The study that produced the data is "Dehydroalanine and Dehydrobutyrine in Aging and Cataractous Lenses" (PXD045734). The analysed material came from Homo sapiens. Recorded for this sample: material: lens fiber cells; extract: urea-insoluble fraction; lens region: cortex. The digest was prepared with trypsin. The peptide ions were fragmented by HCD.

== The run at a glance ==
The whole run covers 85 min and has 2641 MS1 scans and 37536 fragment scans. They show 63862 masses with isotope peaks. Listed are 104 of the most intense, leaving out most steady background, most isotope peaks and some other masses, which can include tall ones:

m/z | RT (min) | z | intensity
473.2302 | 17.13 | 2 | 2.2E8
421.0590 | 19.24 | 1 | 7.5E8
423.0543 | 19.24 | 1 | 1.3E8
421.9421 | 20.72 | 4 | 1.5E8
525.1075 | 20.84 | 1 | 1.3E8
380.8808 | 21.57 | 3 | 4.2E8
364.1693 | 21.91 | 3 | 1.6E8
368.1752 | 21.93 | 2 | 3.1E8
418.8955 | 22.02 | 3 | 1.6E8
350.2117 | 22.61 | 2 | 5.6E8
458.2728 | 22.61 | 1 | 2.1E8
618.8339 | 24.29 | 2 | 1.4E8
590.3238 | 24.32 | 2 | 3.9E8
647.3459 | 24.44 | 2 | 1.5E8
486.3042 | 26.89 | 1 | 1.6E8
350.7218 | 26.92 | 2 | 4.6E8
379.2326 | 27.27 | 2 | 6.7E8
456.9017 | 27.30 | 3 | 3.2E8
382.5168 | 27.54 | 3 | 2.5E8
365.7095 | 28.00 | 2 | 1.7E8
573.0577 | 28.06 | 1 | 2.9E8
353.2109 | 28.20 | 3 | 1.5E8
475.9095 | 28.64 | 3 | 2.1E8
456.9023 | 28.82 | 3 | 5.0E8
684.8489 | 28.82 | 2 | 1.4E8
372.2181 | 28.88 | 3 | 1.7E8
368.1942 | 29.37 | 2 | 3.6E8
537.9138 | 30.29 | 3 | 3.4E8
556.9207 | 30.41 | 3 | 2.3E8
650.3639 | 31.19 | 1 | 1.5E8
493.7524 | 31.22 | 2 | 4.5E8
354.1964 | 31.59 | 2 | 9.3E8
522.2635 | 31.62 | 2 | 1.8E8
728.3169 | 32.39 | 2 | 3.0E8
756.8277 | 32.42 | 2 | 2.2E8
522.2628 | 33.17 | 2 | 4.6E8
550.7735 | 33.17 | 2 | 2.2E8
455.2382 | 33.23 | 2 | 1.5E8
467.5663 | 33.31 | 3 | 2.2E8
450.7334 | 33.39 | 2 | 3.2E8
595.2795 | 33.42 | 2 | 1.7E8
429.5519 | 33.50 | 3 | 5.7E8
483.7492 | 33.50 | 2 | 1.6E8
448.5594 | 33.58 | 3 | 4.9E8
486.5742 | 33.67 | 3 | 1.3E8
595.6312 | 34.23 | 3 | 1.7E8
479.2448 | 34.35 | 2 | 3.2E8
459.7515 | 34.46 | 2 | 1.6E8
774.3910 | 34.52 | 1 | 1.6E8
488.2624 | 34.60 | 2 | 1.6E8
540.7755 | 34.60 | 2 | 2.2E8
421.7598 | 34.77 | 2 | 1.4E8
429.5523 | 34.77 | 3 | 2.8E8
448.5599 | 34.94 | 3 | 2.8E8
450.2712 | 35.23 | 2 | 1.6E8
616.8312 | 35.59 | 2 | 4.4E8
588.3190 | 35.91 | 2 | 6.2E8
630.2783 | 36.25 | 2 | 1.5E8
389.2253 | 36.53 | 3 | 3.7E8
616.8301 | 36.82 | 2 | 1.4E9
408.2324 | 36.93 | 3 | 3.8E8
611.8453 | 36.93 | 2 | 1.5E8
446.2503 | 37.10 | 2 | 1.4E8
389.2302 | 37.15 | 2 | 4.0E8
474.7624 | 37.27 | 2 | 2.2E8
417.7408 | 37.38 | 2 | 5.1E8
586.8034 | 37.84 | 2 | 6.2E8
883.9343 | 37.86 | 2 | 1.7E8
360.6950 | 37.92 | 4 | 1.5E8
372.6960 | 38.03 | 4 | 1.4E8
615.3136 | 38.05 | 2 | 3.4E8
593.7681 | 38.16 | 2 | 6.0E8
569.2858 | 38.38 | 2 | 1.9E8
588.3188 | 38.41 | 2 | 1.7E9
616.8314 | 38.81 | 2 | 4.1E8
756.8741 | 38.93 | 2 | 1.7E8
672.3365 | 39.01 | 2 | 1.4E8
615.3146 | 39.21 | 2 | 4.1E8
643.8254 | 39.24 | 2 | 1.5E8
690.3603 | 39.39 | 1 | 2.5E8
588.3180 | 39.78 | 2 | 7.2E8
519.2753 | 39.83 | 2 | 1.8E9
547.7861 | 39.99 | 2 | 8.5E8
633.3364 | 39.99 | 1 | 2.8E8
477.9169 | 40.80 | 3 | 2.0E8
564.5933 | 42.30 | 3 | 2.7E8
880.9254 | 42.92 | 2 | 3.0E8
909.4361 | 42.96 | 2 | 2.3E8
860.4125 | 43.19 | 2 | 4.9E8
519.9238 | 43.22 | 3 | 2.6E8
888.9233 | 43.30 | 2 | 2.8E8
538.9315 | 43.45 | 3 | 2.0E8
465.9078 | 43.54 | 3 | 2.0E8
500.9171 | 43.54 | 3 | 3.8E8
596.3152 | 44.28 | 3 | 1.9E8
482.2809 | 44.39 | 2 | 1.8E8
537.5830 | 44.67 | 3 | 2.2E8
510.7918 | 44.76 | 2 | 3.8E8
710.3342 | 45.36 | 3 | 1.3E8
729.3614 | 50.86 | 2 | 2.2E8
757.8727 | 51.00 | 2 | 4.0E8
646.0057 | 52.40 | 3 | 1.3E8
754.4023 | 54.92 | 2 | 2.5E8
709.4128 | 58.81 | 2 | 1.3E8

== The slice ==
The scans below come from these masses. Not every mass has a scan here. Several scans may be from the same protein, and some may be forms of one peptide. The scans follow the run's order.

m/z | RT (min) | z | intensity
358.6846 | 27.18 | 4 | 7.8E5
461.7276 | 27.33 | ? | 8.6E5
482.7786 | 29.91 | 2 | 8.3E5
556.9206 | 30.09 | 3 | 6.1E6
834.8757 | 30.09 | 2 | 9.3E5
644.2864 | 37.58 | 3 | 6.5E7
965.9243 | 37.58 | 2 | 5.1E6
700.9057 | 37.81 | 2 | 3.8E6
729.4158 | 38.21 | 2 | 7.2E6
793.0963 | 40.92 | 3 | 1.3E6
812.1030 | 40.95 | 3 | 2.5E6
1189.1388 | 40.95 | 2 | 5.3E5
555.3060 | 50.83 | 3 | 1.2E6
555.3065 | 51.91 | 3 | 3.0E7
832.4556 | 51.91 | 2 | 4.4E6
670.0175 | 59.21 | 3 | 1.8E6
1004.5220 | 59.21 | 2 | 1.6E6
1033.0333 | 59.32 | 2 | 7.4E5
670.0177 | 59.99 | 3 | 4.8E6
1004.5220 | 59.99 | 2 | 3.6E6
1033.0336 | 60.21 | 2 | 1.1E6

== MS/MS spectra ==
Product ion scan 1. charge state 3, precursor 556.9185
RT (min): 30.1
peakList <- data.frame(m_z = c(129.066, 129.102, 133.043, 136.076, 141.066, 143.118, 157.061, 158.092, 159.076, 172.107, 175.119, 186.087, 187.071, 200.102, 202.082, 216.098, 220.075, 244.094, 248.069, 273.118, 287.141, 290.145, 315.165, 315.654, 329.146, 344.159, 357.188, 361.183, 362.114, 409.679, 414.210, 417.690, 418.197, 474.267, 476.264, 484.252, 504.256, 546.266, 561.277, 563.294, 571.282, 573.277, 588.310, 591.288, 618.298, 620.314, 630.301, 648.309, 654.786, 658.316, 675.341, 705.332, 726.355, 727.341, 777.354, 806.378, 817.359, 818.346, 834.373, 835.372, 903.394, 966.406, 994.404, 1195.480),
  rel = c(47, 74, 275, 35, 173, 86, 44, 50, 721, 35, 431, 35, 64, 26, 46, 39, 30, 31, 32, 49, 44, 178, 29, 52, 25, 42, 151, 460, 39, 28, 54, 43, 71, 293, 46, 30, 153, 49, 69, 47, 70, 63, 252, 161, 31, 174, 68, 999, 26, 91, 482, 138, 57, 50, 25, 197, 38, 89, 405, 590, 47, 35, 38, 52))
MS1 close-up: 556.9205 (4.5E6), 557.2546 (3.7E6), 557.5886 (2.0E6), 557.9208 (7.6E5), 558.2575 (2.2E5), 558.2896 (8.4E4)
Top hit: RAEFSGE(+57.02)C(+57.02)SNLADR
Match confidence: 60%
Runners-up: (+57.02)-RAEFSGEC(+57.02)SNLADR (confidence 10%)
Protein: Beta-crystallin B1 (CRYBB1, P53674), if the peptide is right
Peak identities for the leading candidate:
- C(cam) immonium, 133.043
- y1-NH3, 158.092
- internal AD-CO, 159.076
- y1, 175.119
- internal AD, 187.071
- internal SN, 202.082
- internal GE(+57.02)-CO, 216.098
- internal C(+57.02)S-CO, 220.075
- internal GE(+57.02), 244.094
- internal C(+57.02)S, 248.069
- y2-NH3, 273.118
- b5-H2O²⁺, 287.141
- y2, 290.145
- internal SNL, 315.165
- b6-H2O²⁺, 315.654
- y3-NH3, 344.159
- b3, 357.188
- y3, 361.183
- internal C(+57.02)SN, 362.114
- y7-NH3²⁺, 409.679
- b7²⁺, 417.690
- y4, 474.267
- a4, 476.264
- b4, 504.256
- a5, 563.294
- y5-NH3, 571.282
- b5-H2O, 573.277
- y5, 588.310
- b5, 591.288
- a6, 620.314
- b6-H2O, 630.301
- b6, 648.309
- b11²⁺, 654.786
- y6-NH3, 658.316
- y6, 675.341
- a7, 806.378
- y7-NH3, 818.346
- b7, 834.373
- y7, 835.372
- a8, 966.406
- b8, 994.404
- b10, 1195.480

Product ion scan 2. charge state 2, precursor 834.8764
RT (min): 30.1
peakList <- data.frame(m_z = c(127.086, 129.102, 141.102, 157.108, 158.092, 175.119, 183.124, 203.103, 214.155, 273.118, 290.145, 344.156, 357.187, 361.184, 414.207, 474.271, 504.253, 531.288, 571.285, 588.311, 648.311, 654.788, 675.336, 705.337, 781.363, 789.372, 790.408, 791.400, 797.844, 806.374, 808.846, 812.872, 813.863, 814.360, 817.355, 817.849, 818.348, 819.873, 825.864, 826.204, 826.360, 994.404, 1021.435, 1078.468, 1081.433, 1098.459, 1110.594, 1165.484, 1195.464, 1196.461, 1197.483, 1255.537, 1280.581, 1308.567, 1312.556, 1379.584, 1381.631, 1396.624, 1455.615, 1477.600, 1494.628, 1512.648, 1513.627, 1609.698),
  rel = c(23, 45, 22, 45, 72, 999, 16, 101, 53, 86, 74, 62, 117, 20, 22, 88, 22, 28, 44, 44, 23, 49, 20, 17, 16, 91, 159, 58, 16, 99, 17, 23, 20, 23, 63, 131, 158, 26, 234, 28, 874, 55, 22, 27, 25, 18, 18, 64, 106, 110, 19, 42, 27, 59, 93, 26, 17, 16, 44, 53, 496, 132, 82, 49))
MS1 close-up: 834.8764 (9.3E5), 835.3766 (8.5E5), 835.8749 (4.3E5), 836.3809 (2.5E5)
Top hit: RAEFSGE(+57.02)C(+57.02)SNLADR
Match confidence: 70%
Runners-up: none found
Protein: Beta-crystallin B1 (CRYBB1, P53674), if the peptide is right
Peak identities:
- y1-H2O, 157.108
- y1-NH3, 158.092
- y1, 175.119
- y2-NH3, 273.118
- y2, 290.145
- y3-NH3, 344.156
- b3, 357.187
- y3, 361.184
- y4, 474.271
- b4, 504.253
- y5-NH3, 571.285
- y5, 588.311
- b6, 648.311
- b11²⁺, 654.788
- y6, 675.336
- b7-NH3, 817.355
- y7-NH3, 818.348
- precursor-H2O²⁺, 825.864
- precursor-NH3²⁺, 826.360
- b8, 994.404
- y8, 1021.435
- y9, 1078.468
- b9, 1081.433
- y10, 1165.484
- b10, 1195.464
- b10 iso1, 1196.461
- b11, 1308.567
- y11, 1312.556
- b12, 1379.584
- b13-NH3, 1477.600
- b13, 1494.628
- y13, 1512.648

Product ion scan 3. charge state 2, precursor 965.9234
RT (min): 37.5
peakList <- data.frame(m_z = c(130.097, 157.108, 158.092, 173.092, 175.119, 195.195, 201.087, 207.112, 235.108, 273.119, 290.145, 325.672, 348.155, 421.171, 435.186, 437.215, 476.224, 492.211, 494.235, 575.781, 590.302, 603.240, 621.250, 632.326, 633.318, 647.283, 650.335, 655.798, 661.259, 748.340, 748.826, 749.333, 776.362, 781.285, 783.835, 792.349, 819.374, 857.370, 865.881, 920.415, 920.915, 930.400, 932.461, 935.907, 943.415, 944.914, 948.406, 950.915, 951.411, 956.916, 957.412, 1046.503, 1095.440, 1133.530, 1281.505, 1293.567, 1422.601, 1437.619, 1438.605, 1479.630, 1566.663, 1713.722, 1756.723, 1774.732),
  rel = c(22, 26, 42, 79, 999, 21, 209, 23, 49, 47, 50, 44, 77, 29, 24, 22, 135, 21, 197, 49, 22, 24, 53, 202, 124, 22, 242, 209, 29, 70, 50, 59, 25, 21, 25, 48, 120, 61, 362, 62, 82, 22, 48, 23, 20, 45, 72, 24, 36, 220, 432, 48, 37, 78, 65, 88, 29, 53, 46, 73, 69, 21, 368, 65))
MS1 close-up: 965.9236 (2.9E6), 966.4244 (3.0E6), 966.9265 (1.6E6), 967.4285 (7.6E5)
Top hit: AEFSGEC(+57.02)SNLADRGFDR
Match confidence: 99%
Runners-up: none found
Protein: Beta-crystallin B1 (CRYBB1, P53674)
Peak identities:
- y1-H2O, 157.108
- y1-NH3, 158.092
- a2, 173.092
- y1, 175.119
- b2, 201.087
- internal FS-CO, 207.112
- internal FS, 235.108
- y2-NH3, 273.119
- y2, 290.145
- b3, 348.155
- internal EFSG, 421.171
- b4, 435.186
- y3, 437.215
- y4-H2O, 476.224
- b5, 492.211
- y4, 494.235
- y10²⁺, 575.781
- b6-H2O, 603.240
- b6, 621.250
- y5-H2O, 632.326
- y11-NH3²⁺, 647.283
- y5, 650.335
- y11²⁺, 655.798
- y6-NH3, 748.340
- y13²⁺, 748.826
- y13²⁺ iso1, 749.333
- b7, 781.285
- y14-NH3²⁺, 783.835
- y14²⁺, 792.349
- y7-NH3, 819.374
- y15-NH3²⁺, 857.370
- y15²⁺, 865.881
- y16²⁺, 930.400
- y8-NH3, 932.461
- precursor-H2O²⁺, 956.916
- precursor-NH3²⁺, 957.412
- y9-NH3, 1046.503
- b10, 1095.440
- y10-NH3, 1133.530
- b12, 1281.505
- y11-NH3, 1293.567
- y12-NH3, 1422.601
- y13-NH3, 1479.630
- y14-NH3, 1566.663
- y15-NH3, 1713.722
- b16, 1756.723

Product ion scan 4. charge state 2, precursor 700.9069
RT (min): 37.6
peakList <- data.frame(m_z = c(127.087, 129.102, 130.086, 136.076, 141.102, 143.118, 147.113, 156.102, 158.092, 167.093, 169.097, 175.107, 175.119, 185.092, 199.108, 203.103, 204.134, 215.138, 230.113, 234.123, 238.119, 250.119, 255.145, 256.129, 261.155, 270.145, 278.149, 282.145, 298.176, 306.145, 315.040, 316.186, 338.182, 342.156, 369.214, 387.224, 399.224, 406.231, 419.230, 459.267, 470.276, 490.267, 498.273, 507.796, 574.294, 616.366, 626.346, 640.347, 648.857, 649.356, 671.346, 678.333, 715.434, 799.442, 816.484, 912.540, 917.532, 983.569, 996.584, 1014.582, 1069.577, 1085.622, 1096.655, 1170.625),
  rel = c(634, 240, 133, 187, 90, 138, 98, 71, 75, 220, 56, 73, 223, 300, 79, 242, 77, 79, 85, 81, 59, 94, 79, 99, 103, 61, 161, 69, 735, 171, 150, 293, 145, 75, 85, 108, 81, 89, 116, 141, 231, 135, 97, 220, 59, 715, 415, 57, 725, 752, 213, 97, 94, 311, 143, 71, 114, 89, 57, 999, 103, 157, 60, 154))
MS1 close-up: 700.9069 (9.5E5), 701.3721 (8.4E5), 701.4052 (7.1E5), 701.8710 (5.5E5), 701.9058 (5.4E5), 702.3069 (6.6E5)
Top hit: TTLAPTTVPITSAK
Match confidence: 99%
Runners-up: none found
Protein: Beta-crystallin B1 (CRYBB1, P53674)
Peak identities:
- y1-H2O, 129.102
- y1-NH3, 130.086
- internal AP-CO, 141.102
- y1, 147.113
- internal AP, 169.097
- a2, 175.107
- b2-H2O, 185.092
- internal PT, 199.108
- b2, 203.103
- internal TL, 215.138
- internal APT, 270.145
- b3-H2O, 298.176
- b3, 316.186
- b4-H2O, 369.214
- b4, 387.224
- internal PTTV, 399.224
- y4, 406.231
- y9²⁺, 459.267
- y10²⁺, 507.796
- y6, 616.366
- y7, 715.434
- y8, 816.484
- y9, 917.532
- y10, 1014.582
- y11, 1085.622

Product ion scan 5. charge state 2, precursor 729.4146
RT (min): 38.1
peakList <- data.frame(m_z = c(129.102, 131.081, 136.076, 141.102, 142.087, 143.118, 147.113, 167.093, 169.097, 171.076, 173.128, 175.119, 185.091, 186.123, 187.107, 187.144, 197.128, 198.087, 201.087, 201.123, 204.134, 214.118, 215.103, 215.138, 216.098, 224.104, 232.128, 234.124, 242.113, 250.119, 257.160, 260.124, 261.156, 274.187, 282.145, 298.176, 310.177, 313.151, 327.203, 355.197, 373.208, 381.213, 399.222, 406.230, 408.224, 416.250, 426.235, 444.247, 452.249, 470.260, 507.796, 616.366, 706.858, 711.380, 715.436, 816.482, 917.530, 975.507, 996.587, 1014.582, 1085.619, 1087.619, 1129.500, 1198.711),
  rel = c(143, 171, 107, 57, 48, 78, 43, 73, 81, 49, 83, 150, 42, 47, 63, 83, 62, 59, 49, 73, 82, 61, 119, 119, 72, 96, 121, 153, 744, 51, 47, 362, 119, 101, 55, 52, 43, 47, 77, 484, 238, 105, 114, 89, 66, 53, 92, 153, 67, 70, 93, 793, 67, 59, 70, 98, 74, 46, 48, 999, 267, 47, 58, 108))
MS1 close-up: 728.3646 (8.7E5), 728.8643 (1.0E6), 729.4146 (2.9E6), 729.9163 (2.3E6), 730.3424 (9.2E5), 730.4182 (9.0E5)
Against scan 4, the neutral mass is about 57.02 Da heavier. Recurring here: that scan's y4, y6, y7, y8, y9, y10, y10²⁺ and y11. Moved by the same mass: scan 4's b2 to 260.124 (b3 here), b3 to 373.208 (b4 here), b4 to 444.247 (b5 here).
Top hit: GTTLAPTTVPITSAK
Match confidence: 99%
Runners-up: none found
Protein: Beta-crystallin B1 (CRYBB1, P53674)
Peak identities:
- y1-H2O, 129.102
- a2, 131.081
- internal AP-CO, 141.102
- y1, 147.113
- internal AP, 169.097
- internal TL-CO, 187.144
- internal VP, 197.128
- y2-NH3, 201.123
- internal TL, 215.138
- a3, 232.128
- b3-H2O, 242.113
- b3, 260.124
- internal TVP, 298.176
- b4-H2O, 355.197
- b4, 373.208
- internal PTTV, 399.222
- y4, 406.230
- a5, 416.250
- b5-H2O, 426.235
- b5, 444.247
- internal PITSA, 470.260
- y10²⁺, 507.796
- y6, 616.366
- y7, 715.436
- y8, 816.482
- y9, 917.530
- y10, 1014.582
- y11, 1085.619
- y12, 1198.711

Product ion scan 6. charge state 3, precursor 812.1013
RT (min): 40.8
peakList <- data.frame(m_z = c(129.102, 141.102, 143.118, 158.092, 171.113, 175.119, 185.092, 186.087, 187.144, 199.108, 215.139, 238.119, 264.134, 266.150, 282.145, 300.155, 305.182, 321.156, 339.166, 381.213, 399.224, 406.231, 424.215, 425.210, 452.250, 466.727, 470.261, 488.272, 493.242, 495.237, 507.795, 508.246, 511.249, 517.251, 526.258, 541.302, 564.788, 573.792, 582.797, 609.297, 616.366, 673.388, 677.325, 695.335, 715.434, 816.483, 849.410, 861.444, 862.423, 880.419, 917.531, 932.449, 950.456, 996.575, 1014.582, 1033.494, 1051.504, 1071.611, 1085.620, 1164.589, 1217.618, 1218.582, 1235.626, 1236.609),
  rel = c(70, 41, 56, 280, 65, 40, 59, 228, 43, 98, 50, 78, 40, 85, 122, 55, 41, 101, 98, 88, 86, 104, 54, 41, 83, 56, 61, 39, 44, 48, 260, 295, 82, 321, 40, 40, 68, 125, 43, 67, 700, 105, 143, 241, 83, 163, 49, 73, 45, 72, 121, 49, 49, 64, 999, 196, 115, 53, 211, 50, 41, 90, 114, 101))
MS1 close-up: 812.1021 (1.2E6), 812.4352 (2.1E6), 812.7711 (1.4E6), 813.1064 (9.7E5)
Relative to scan 5, the neutral mass is about 976.47 Da heavier. Shared peaks include scan 5's y4, y6, y7, y8, y9, y10, y10²⁺ and y11.
Top hit: (+57.02)-GAPPAGTSPSPGTTLAPTTVPITSAK
Match confidence: 75%
Runners-up: none found
Protein: Beta-crystallin B1 (CRYBB1, P53674), if the peptide is right
Peak identities:
- y1-H2O, 129.102
- a2, 158.092
- internal PT-CO, 171.113
- internal SP, 185.092
- b2, 186.087
- internal TL-CO, 187.144
- internal PT, 199.108
- internal TL, 215.139
- internal PSP-H2O, 264.134
- internal APP, 266.150
- internal PSP, 282.145
- internal PTT, 300.155
- y3, 305.182
- internal PSPG, 339.166
- internal PTTV, 399.224
- y4, 406.231
- internal PGTTL, 470.261
- y10²⁺, 507.795
- internal PPAGTS, 511.249
- b7, 609.297
- y6, 616.366
- y7, 715.434
- y8, 816.483
- b10, 880.419
- y9, 917.531
- y10-H2O, 996.575
- y10, 1014.582
- y11, 1085.620
- b14-H2O, 1218.582

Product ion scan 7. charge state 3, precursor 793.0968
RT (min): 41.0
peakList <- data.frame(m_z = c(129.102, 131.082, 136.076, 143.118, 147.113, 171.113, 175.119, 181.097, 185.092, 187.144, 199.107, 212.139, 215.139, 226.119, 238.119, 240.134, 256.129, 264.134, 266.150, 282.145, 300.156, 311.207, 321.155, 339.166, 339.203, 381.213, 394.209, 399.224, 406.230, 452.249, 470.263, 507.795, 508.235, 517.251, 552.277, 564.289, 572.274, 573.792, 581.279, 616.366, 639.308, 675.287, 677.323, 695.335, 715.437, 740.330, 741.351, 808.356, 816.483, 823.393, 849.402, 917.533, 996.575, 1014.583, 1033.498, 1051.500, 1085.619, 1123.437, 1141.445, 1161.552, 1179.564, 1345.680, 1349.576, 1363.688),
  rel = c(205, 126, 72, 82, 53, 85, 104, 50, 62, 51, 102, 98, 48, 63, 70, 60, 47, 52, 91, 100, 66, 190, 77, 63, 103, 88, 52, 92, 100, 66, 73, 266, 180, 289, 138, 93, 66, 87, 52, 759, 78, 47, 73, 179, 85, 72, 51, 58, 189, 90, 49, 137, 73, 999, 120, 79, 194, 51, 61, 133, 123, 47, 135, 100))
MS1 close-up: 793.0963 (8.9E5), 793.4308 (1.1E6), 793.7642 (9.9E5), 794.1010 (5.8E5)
Against scan 5, this peptide measures about 919.45 Da heavier. Recurring here: that scan's y4, y6, y7, y8, y9, y10, y10²⁺ and y11. Shifted by that mass: that scan's b3 to 1179.564 (b14 here), b5 to 1363.688 (b16 here).
Top hit: GAPPAGTSPSPGTTLAPTTVPITSAK
Match confidence: 99%
Runners-up: none found
Protein: Beta-crystallin B1 (CRYBB1, P53674)
Peak identities:
- y1-H2O, 129.102
- y1, 147.113
- internal PT-CO, 171.113
- internal PT-H2O, 181.097
- internal SP, 185.092
- internal TL-CO, 187.144
- internal PT, 199.107
- internal TL, 215.139
- b3, 226.119
- internal PGT-H2O, 238.119
- internal PGT, 256.129
- internal PSP-H2O, 264.134
- internal APP, 266.150
- internal PSP, 282.145
- internal PTT, 300.156
- internal PSPG, 339.166
- b5, 394.209
- internal PTTV, 399.224
- y4, 406.230
- internal PGTTL, 470.263
- y10²⁺, 507.795
- b7, 552.277
- y6, 616.366
- b8, 639.308
- y7, 715.437
- y8, 816.483
- b10, 823.393
- y9, 917.533
- y10-H2O, 996.575
- y10, 1014.583
- y11, 1085.619
- b14-H2O, 1161.552
- b14, 1179.564
- b16-H2O, 1345.680
- b16, 1363.688

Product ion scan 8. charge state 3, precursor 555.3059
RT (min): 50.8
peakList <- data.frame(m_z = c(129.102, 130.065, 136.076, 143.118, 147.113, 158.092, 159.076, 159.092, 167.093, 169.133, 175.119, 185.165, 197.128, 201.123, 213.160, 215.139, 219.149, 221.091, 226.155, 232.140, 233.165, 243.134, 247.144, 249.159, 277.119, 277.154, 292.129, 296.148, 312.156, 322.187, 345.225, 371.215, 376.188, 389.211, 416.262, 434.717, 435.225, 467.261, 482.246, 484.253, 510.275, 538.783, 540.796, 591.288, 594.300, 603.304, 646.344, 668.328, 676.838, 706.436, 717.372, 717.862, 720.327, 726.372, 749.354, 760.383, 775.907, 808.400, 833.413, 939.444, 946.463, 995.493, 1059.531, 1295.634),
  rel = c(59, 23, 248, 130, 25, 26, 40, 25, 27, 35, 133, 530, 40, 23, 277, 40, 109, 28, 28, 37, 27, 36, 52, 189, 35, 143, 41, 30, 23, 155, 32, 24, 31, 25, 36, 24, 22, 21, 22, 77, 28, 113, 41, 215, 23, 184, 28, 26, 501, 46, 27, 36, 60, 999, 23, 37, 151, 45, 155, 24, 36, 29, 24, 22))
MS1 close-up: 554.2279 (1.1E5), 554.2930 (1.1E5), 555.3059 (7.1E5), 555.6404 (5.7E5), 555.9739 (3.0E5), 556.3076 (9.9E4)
Top hit: LVVFELE(+57.02)NFQGRR
Match confidence: 75%
Runners-up: none found
Protein: Beta-crystallin B1 (CRYBB1, P53674), if the peptide is right
Peak identities:
- y1-NH3, 158.092
- y1, 175.119
- a2, 185.165
- b2, 213.160
- internal EL-CO, 215.139
- internal VF-CO, 219.149
- internal EL, 243.134
- internal VF, 247.144
- internal FE, 277.119
- y3-NH3, 371.215
- internal VFE, 376.188
- y6²⁺, 389.211
- y8²⁺, 538.783
- y9-H2O²⁺, 594.300
- y9²⁺, 603.304
- y5-NH3, 646.344
- y10-NH3²⁺, 668.328
- y10²⁺, 676.838
- y11-H2O²⁺, 717.372
- y11-NH3²⁺, 717.862
- y11²⁺, 726.372
- y6-NH3, 760.383
- y12²⁺, 775.907
- y8-NH3, 1059.531

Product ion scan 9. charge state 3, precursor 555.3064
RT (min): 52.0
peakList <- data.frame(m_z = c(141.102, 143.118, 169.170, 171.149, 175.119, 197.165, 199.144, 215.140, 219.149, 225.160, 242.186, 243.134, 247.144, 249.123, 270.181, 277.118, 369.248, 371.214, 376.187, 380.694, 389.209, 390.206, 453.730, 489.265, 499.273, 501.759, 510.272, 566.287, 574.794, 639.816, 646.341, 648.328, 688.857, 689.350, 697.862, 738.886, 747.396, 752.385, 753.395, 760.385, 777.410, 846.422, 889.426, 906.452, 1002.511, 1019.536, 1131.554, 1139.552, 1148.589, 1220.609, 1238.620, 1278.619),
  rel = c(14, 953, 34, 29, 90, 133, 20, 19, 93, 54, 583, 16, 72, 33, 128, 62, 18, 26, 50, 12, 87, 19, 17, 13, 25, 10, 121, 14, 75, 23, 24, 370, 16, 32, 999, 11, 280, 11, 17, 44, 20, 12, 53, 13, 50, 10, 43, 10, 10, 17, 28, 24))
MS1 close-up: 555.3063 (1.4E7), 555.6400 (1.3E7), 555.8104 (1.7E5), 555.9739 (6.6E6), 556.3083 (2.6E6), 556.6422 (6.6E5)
Top hit: (+57.02)-LVVFELENFQGRR
Match confidence: 85%
Runners-up: none found
Protein: Beta-crystallin B1 (CRYBB1, P53674)
Peak identities:
- a1, 143.118
- internal VV-CO, 171.149
- y1, 175.119
- internal VV, 199.144
- internal EL-CO, 215.140
- internal VF-CO, 219.149
- a2, 242.186
- internal EL, 243.134
- internal VF, 247.144
- internal FE-CO, 249.123
- b2, 270.181
- internal FE, 277.118
- b3, 369.248
- y3-NH3, 371.214
- internal VFE, 376.187
- y6-NH3²⁺, 380.694
- y6²⁺, 389.209
- y7²⁺, 453.730
- y4-NH3, 499.273
- y8-NH3²⁺, 501.759
- y8²⁺, 510.272
- y9²⁺, 574.794
- y10-NH3²⁺, 639.816
- y5-NH3, 646.341
- y10²⁺, 648.328
- y11-H2O²⁺, 688.857
- y11-NH3²⁺, 689.350
- y11²⁺, 697.862
- y12-NH3²⁺, 738.886
- y12²⁺, 747.396
- y6-NH3, 760.385
- y6, 777.410
- y7-NH3, 889.426
- y7, 906.452
- y8-NH3, 1002.511
- y8, 1019.536
- b9, 1148.589
- y10-NH3, 1278.619

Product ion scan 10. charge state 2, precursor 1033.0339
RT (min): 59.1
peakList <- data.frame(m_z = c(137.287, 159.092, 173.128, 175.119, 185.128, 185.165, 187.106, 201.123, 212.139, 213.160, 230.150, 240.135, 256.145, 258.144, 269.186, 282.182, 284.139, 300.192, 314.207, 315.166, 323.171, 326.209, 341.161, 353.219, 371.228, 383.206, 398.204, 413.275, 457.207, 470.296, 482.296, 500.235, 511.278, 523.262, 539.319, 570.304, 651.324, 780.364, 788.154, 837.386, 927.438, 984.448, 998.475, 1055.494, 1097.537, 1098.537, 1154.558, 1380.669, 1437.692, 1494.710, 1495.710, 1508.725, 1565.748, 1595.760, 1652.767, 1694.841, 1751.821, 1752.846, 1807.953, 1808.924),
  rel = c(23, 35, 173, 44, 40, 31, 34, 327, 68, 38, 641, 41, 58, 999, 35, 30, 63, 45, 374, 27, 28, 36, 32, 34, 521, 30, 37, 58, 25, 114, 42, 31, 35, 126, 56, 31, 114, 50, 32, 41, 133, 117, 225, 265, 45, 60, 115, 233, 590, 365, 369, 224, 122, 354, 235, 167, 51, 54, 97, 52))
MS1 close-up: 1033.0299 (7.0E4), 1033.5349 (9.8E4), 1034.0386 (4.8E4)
Top hit: (+57.02)-SIIVSAGPWVAFEQSNFR
Match confidence: 70%
Runners-up: none found
Protein: Beta-crystallin B1 (CRYBB1, P53674), if the peptide is right
Peak identities:
- W immonium, 159.092
- y1, 175.119
- internal IV-CO, 185.165
- internal VS, 187.106
- internal IV, 213.160
- a2, 230.150
- b2-H2O, 240.135
- internal PW-CO, 256.145
- b2, 258.144
- internal IVS-H2O, 282.182
- internal PW, 284.139
- internal IVS, 300.192
- internal VSAG, 315.166
- internal GPW, 341.161
- b3-H2O, 353.219
- b3, 371.228
- internal PWV, 383.206
- internal IIVS, 413.275
- b4, 470.296
- y4, 523.262
- b5-H2O, 539.319
- y5, 651.324
- y6, 780.364
- y7, 927.438
- y8, 998.475
- y9, 1097.537
- y9 iso1, 1098.537
- y11, 1380.669
- y12, 1437.692
- y13, 1508.725
- y14, 1595.760
- y15, 1694.841

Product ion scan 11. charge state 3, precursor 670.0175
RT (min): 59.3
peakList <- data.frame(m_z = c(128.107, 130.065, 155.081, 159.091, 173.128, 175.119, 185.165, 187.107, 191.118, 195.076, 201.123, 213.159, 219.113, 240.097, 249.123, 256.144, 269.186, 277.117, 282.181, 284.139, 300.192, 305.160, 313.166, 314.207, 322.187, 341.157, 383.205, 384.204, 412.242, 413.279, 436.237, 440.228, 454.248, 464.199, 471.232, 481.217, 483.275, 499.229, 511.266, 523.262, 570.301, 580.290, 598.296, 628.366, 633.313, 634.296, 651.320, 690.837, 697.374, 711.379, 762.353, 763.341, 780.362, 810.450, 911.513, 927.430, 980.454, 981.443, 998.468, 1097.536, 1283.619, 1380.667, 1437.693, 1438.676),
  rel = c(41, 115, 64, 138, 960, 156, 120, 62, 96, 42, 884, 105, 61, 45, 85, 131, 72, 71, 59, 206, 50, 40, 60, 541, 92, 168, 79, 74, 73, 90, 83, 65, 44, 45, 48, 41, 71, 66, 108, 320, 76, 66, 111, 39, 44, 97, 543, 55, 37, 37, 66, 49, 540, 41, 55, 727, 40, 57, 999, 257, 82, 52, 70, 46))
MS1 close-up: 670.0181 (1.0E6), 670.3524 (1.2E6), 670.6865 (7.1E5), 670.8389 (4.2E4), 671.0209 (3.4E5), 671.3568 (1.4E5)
Top hit: SIIVSAGPWVAFEQSNFR
Match confidence: 99%
Runners-up: none found
Protein: Beta-crystallin B1 (CRYBB1, P53674)
Peak identities:
- internal GP, 155.081
- W immonium, 159.091
- a2, 173.128
- y1, 175.119
- internal IV-CO, 185.165
- internal VS, 187.107
- internal AF-CO, 191.118
- b2, 201.123
- internal IV, 213.159
- internal AF, 219.113
- internal FE-CO, 249.123
- internal PW-CO, 256.144
- internal FE, 277.117
- internal IVS-H2O, 282.181
- internal PW, 284.139
- internal IVS, 300.192
- y2-NH3, 305.160
- b3, 314.207
- y2, 322.187
- internal PWV, 383.205
- b4, 413.279
- internal GPWV, 440.228
- internal PWVA, 454.248
- y4, 523.262
- b7, 628.366
- y5-H2O, 633.313
- y5-NH3, 634.296
- y5, 651.320
- y11²⁺, 690.837
- y6-H2O, 762.353
- y6-NH3, 763.341
- y6, 780.362
- y7, 927.430
- y8-H2O, 980.454
- y8-NH3, 981.443
- y8, 998.468
- y9, 1097.536
- y10, 1283.619
- y11, 1380.667
- y12, 1437.693

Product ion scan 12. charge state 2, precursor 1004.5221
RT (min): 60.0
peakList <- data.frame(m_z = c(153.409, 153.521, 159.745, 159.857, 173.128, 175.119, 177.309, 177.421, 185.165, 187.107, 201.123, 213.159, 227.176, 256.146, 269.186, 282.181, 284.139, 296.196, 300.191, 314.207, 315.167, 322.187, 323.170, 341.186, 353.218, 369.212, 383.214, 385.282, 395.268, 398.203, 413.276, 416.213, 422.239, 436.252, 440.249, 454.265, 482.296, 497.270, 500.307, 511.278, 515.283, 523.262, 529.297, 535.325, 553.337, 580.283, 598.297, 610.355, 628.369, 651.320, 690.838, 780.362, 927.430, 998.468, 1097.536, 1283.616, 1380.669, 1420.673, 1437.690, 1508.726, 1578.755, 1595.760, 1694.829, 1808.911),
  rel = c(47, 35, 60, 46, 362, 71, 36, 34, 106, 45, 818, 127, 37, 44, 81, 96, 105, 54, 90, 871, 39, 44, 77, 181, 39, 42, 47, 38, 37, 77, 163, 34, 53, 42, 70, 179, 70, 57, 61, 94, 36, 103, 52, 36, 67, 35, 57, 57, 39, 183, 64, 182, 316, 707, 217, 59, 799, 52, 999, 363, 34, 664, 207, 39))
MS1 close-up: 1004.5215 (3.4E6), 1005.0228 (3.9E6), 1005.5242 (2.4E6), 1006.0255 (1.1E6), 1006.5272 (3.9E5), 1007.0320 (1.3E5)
Same neutral mass as scan 11, in a different charge state. Shared peaks include that scan's y6, y7, y8, y9, y10, y11, y11²⁺ and y12.
Top hit: SIIVSAGPWVAFEQSNFR
Match confidence: 99%
Runners-up: none found
Protein: Beta-crystallin B1 (CRYBB1, P53674)
Peak identities:
- a2, 173.128
- y1, 175.119
- internal IV-CO, 185.165
- internal VS, 187.107
- b2, 201.123
- internal IV, 213.159
- internal II, 227.176
- internal PW-CO, 256.146
- internal IVS-H2O, 282.181
- internal PW, 284.139
- b3-H2O, 296.196
- internal IVS, 300.191
- b3, 314.207
- internal VSAG, 315.167
- y2, 322.187
- a4, 385.282
- b4-H2O, 395.268
- b4, 413.276
- b5-H2O, 482.296
- b5, 500.307
- y4, 523.262
- b6-H2O, 553.337
- b7-H2O, 610.355
- b7, 628.369
- y5, 651.320
- y11²⁺, 690.838
- y6, 780.362
- y7, 927.430
- y8, 998.468
- y9, 1097.536
- y10, 1283.616
- y11, 1380.669
- y12-NH3, 1420.673
- y12, 1437.690
- y13, 1508.726
- y14, 1595.760
- y15, 1694.829

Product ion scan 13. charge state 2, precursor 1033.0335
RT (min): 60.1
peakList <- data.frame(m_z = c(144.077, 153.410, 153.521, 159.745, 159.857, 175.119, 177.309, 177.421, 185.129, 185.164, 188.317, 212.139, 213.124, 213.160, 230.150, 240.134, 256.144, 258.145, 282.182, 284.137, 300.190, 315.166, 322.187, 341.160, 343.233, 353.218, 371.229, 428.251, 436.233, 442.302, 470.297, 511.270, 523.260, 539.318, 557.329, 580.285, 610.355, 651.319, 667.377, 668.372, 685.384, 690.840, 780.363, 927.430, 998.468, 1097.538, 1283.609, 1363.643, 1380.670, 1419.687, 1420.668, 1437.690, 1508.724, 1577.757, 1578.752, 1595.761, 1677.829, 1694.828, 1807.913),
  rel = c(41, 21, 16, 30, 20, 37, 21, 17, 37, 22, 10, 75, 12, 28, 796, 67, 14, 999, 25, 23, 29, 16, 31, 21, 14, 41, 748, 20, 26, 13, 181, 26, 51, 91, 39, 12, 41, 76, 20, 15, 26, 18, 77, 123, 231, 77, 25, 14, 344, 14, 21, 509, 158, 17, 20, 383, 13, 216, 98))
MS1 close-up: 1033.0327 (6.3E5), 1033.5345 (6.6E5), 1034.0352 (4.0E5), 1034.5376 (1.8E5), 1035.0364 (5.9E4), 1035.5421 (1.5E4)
Against scan 11, this peptide measures about 57.02 Da heavier. Shared peaks include that scan's y6, y7, y8, y9, y10, y11, y11²⁺ and y12. Moved by the same mass: scan 11's b2 to 258.145, b3 to 371.229, b4 to 470.297, b7 to 685.384.
Top hit: (+57.02)-SIIVSAGPWVAFEQSNFR
Match confidence: 60%
Runners-up: none found
Protein: Beta-crystallin B1 (CRYBB1, P53674), if the peptide is right
Peak identities:
- y1, 175.119
- internal IV-CO, 185.164
- internal IV, 213.160
- a2, 230.150
- b2-H2O, 240.134
- internal PW-CO, 256.144
- b2, 258.145
- internal IVS-H2O, 282.182
- internal PW, 284.137
- internal IVS, 300.190
- internal VSAG, 315.166
- y2, 322.187
- internal GPW, 341.160
- a3, 343.233
- b3-H2O, 353.218
- b3, 371.229
- y3, 436.233
- a4, 442.302
- b4, 470.297
- y4, 523.260
- b5-H2O, 539.318
- b5, 557.329
- b6-H2O, 610.355
- y5, 651.319
- b7-H2O, 667.377
- b7, 685.384
- y11²⁺, 690.840
- y6, 780.363
- y7, 927.430
- y8, 998.468
- y9, 1097.538
- y10, 1283.609
- y11-NH3, 1363.643
- y11, 1380.670
- y12-H2O, 1419.687
- y12-NH3, 1420.668
- y12, 1437.690
- y13, 1508.724
- y14-H2O, 1577.757
- y14-H2O iso1, 1578.752
- y14, 1595.761
- y15, 1694.828
- y16, 1807.913

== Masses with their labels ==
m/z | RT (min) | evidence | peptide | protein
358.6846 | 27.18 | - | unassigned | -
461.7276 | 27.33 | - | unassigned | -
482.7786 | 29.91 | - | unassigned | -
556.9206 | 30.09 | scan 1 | RAEFSGE(+57.02)C(+57.02)SNLADR (uncertain) | CRYBB1, if the peptide is right
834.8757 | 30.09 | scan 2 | RAEFSGE(+57.02)C(+57.02)SNLADR (uncertain) | CRYBB1, if the peptide is right
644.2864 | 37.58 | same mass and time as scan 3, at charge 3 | AEFSGEC(+57.02)SNLADRGFDR | CRYBB1
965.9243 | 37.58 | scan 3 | AEFSGEC(+57.02)SNLADRGFDR | CRYBB1
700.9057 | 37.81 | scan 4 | TTLAPTTVPITSAK | CRYBB1
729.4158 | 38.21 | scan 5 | GTTLAPTTVPITSAK | CRYBB1
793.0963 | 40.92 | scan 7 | GAPPAGTSPSPGTTLAPTTVPITSAK | CRYBB1
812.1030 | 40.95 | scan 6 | (+57.02)-GAPPAGTSPSPGTTLAPTTVPITSAK (uncertain) | CRYBB1, if the peptide is right
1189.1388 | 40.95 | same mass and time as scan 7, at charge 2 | GAPPAGTSPSPGTTLAPTTVPITSAK | CRYBB1
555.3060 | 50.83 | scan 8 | LVVFELE(+57.02)NFQGRR (uncertain) | CRYBB1, if the peptide is right
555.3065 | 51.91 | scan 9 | (+57.02)-LVVFELENFQGRR | CRYBB1
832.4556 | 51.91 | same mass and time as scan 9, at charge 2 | (+57.02)-LVVFELENFQGRR | CRYBB1
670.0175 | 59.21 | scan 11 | SIIVSAGPWVAFEQSNFR | CRYBB1
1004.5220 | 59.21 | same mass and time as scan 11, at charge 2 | SIIVSAGPWVAFEQSNFR | CRYBB1
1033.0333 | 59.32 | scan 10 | (+57.02)-SIIVSAGPWVAFEQSNFR (uncertain) | CRYBB1, if the peptide is right
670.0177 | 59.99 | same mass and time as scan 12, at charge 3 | SIIVSAGPWVAFEQSNFR | CRYBB1
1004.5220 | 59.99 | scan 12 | SIIVSAGPWVAFEQSNFR | CRYBB1
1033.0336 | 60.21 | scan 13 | (+57.02)-SIIVSAGPWVAFEQSNFR (uncertain) | CRYBB1, if the peptide is right

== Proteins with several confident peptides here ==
- Scans 3, 4, 5, 7, 9, 11 and 12: 6 peptides of Beta-crystallin B1 (CRYBB1, P53674). These scans cover residues 25-50, 61-90 and 93-110 of its 252 residues. Scans 1, 2, 6, 8, 10 and 13 may belong here too.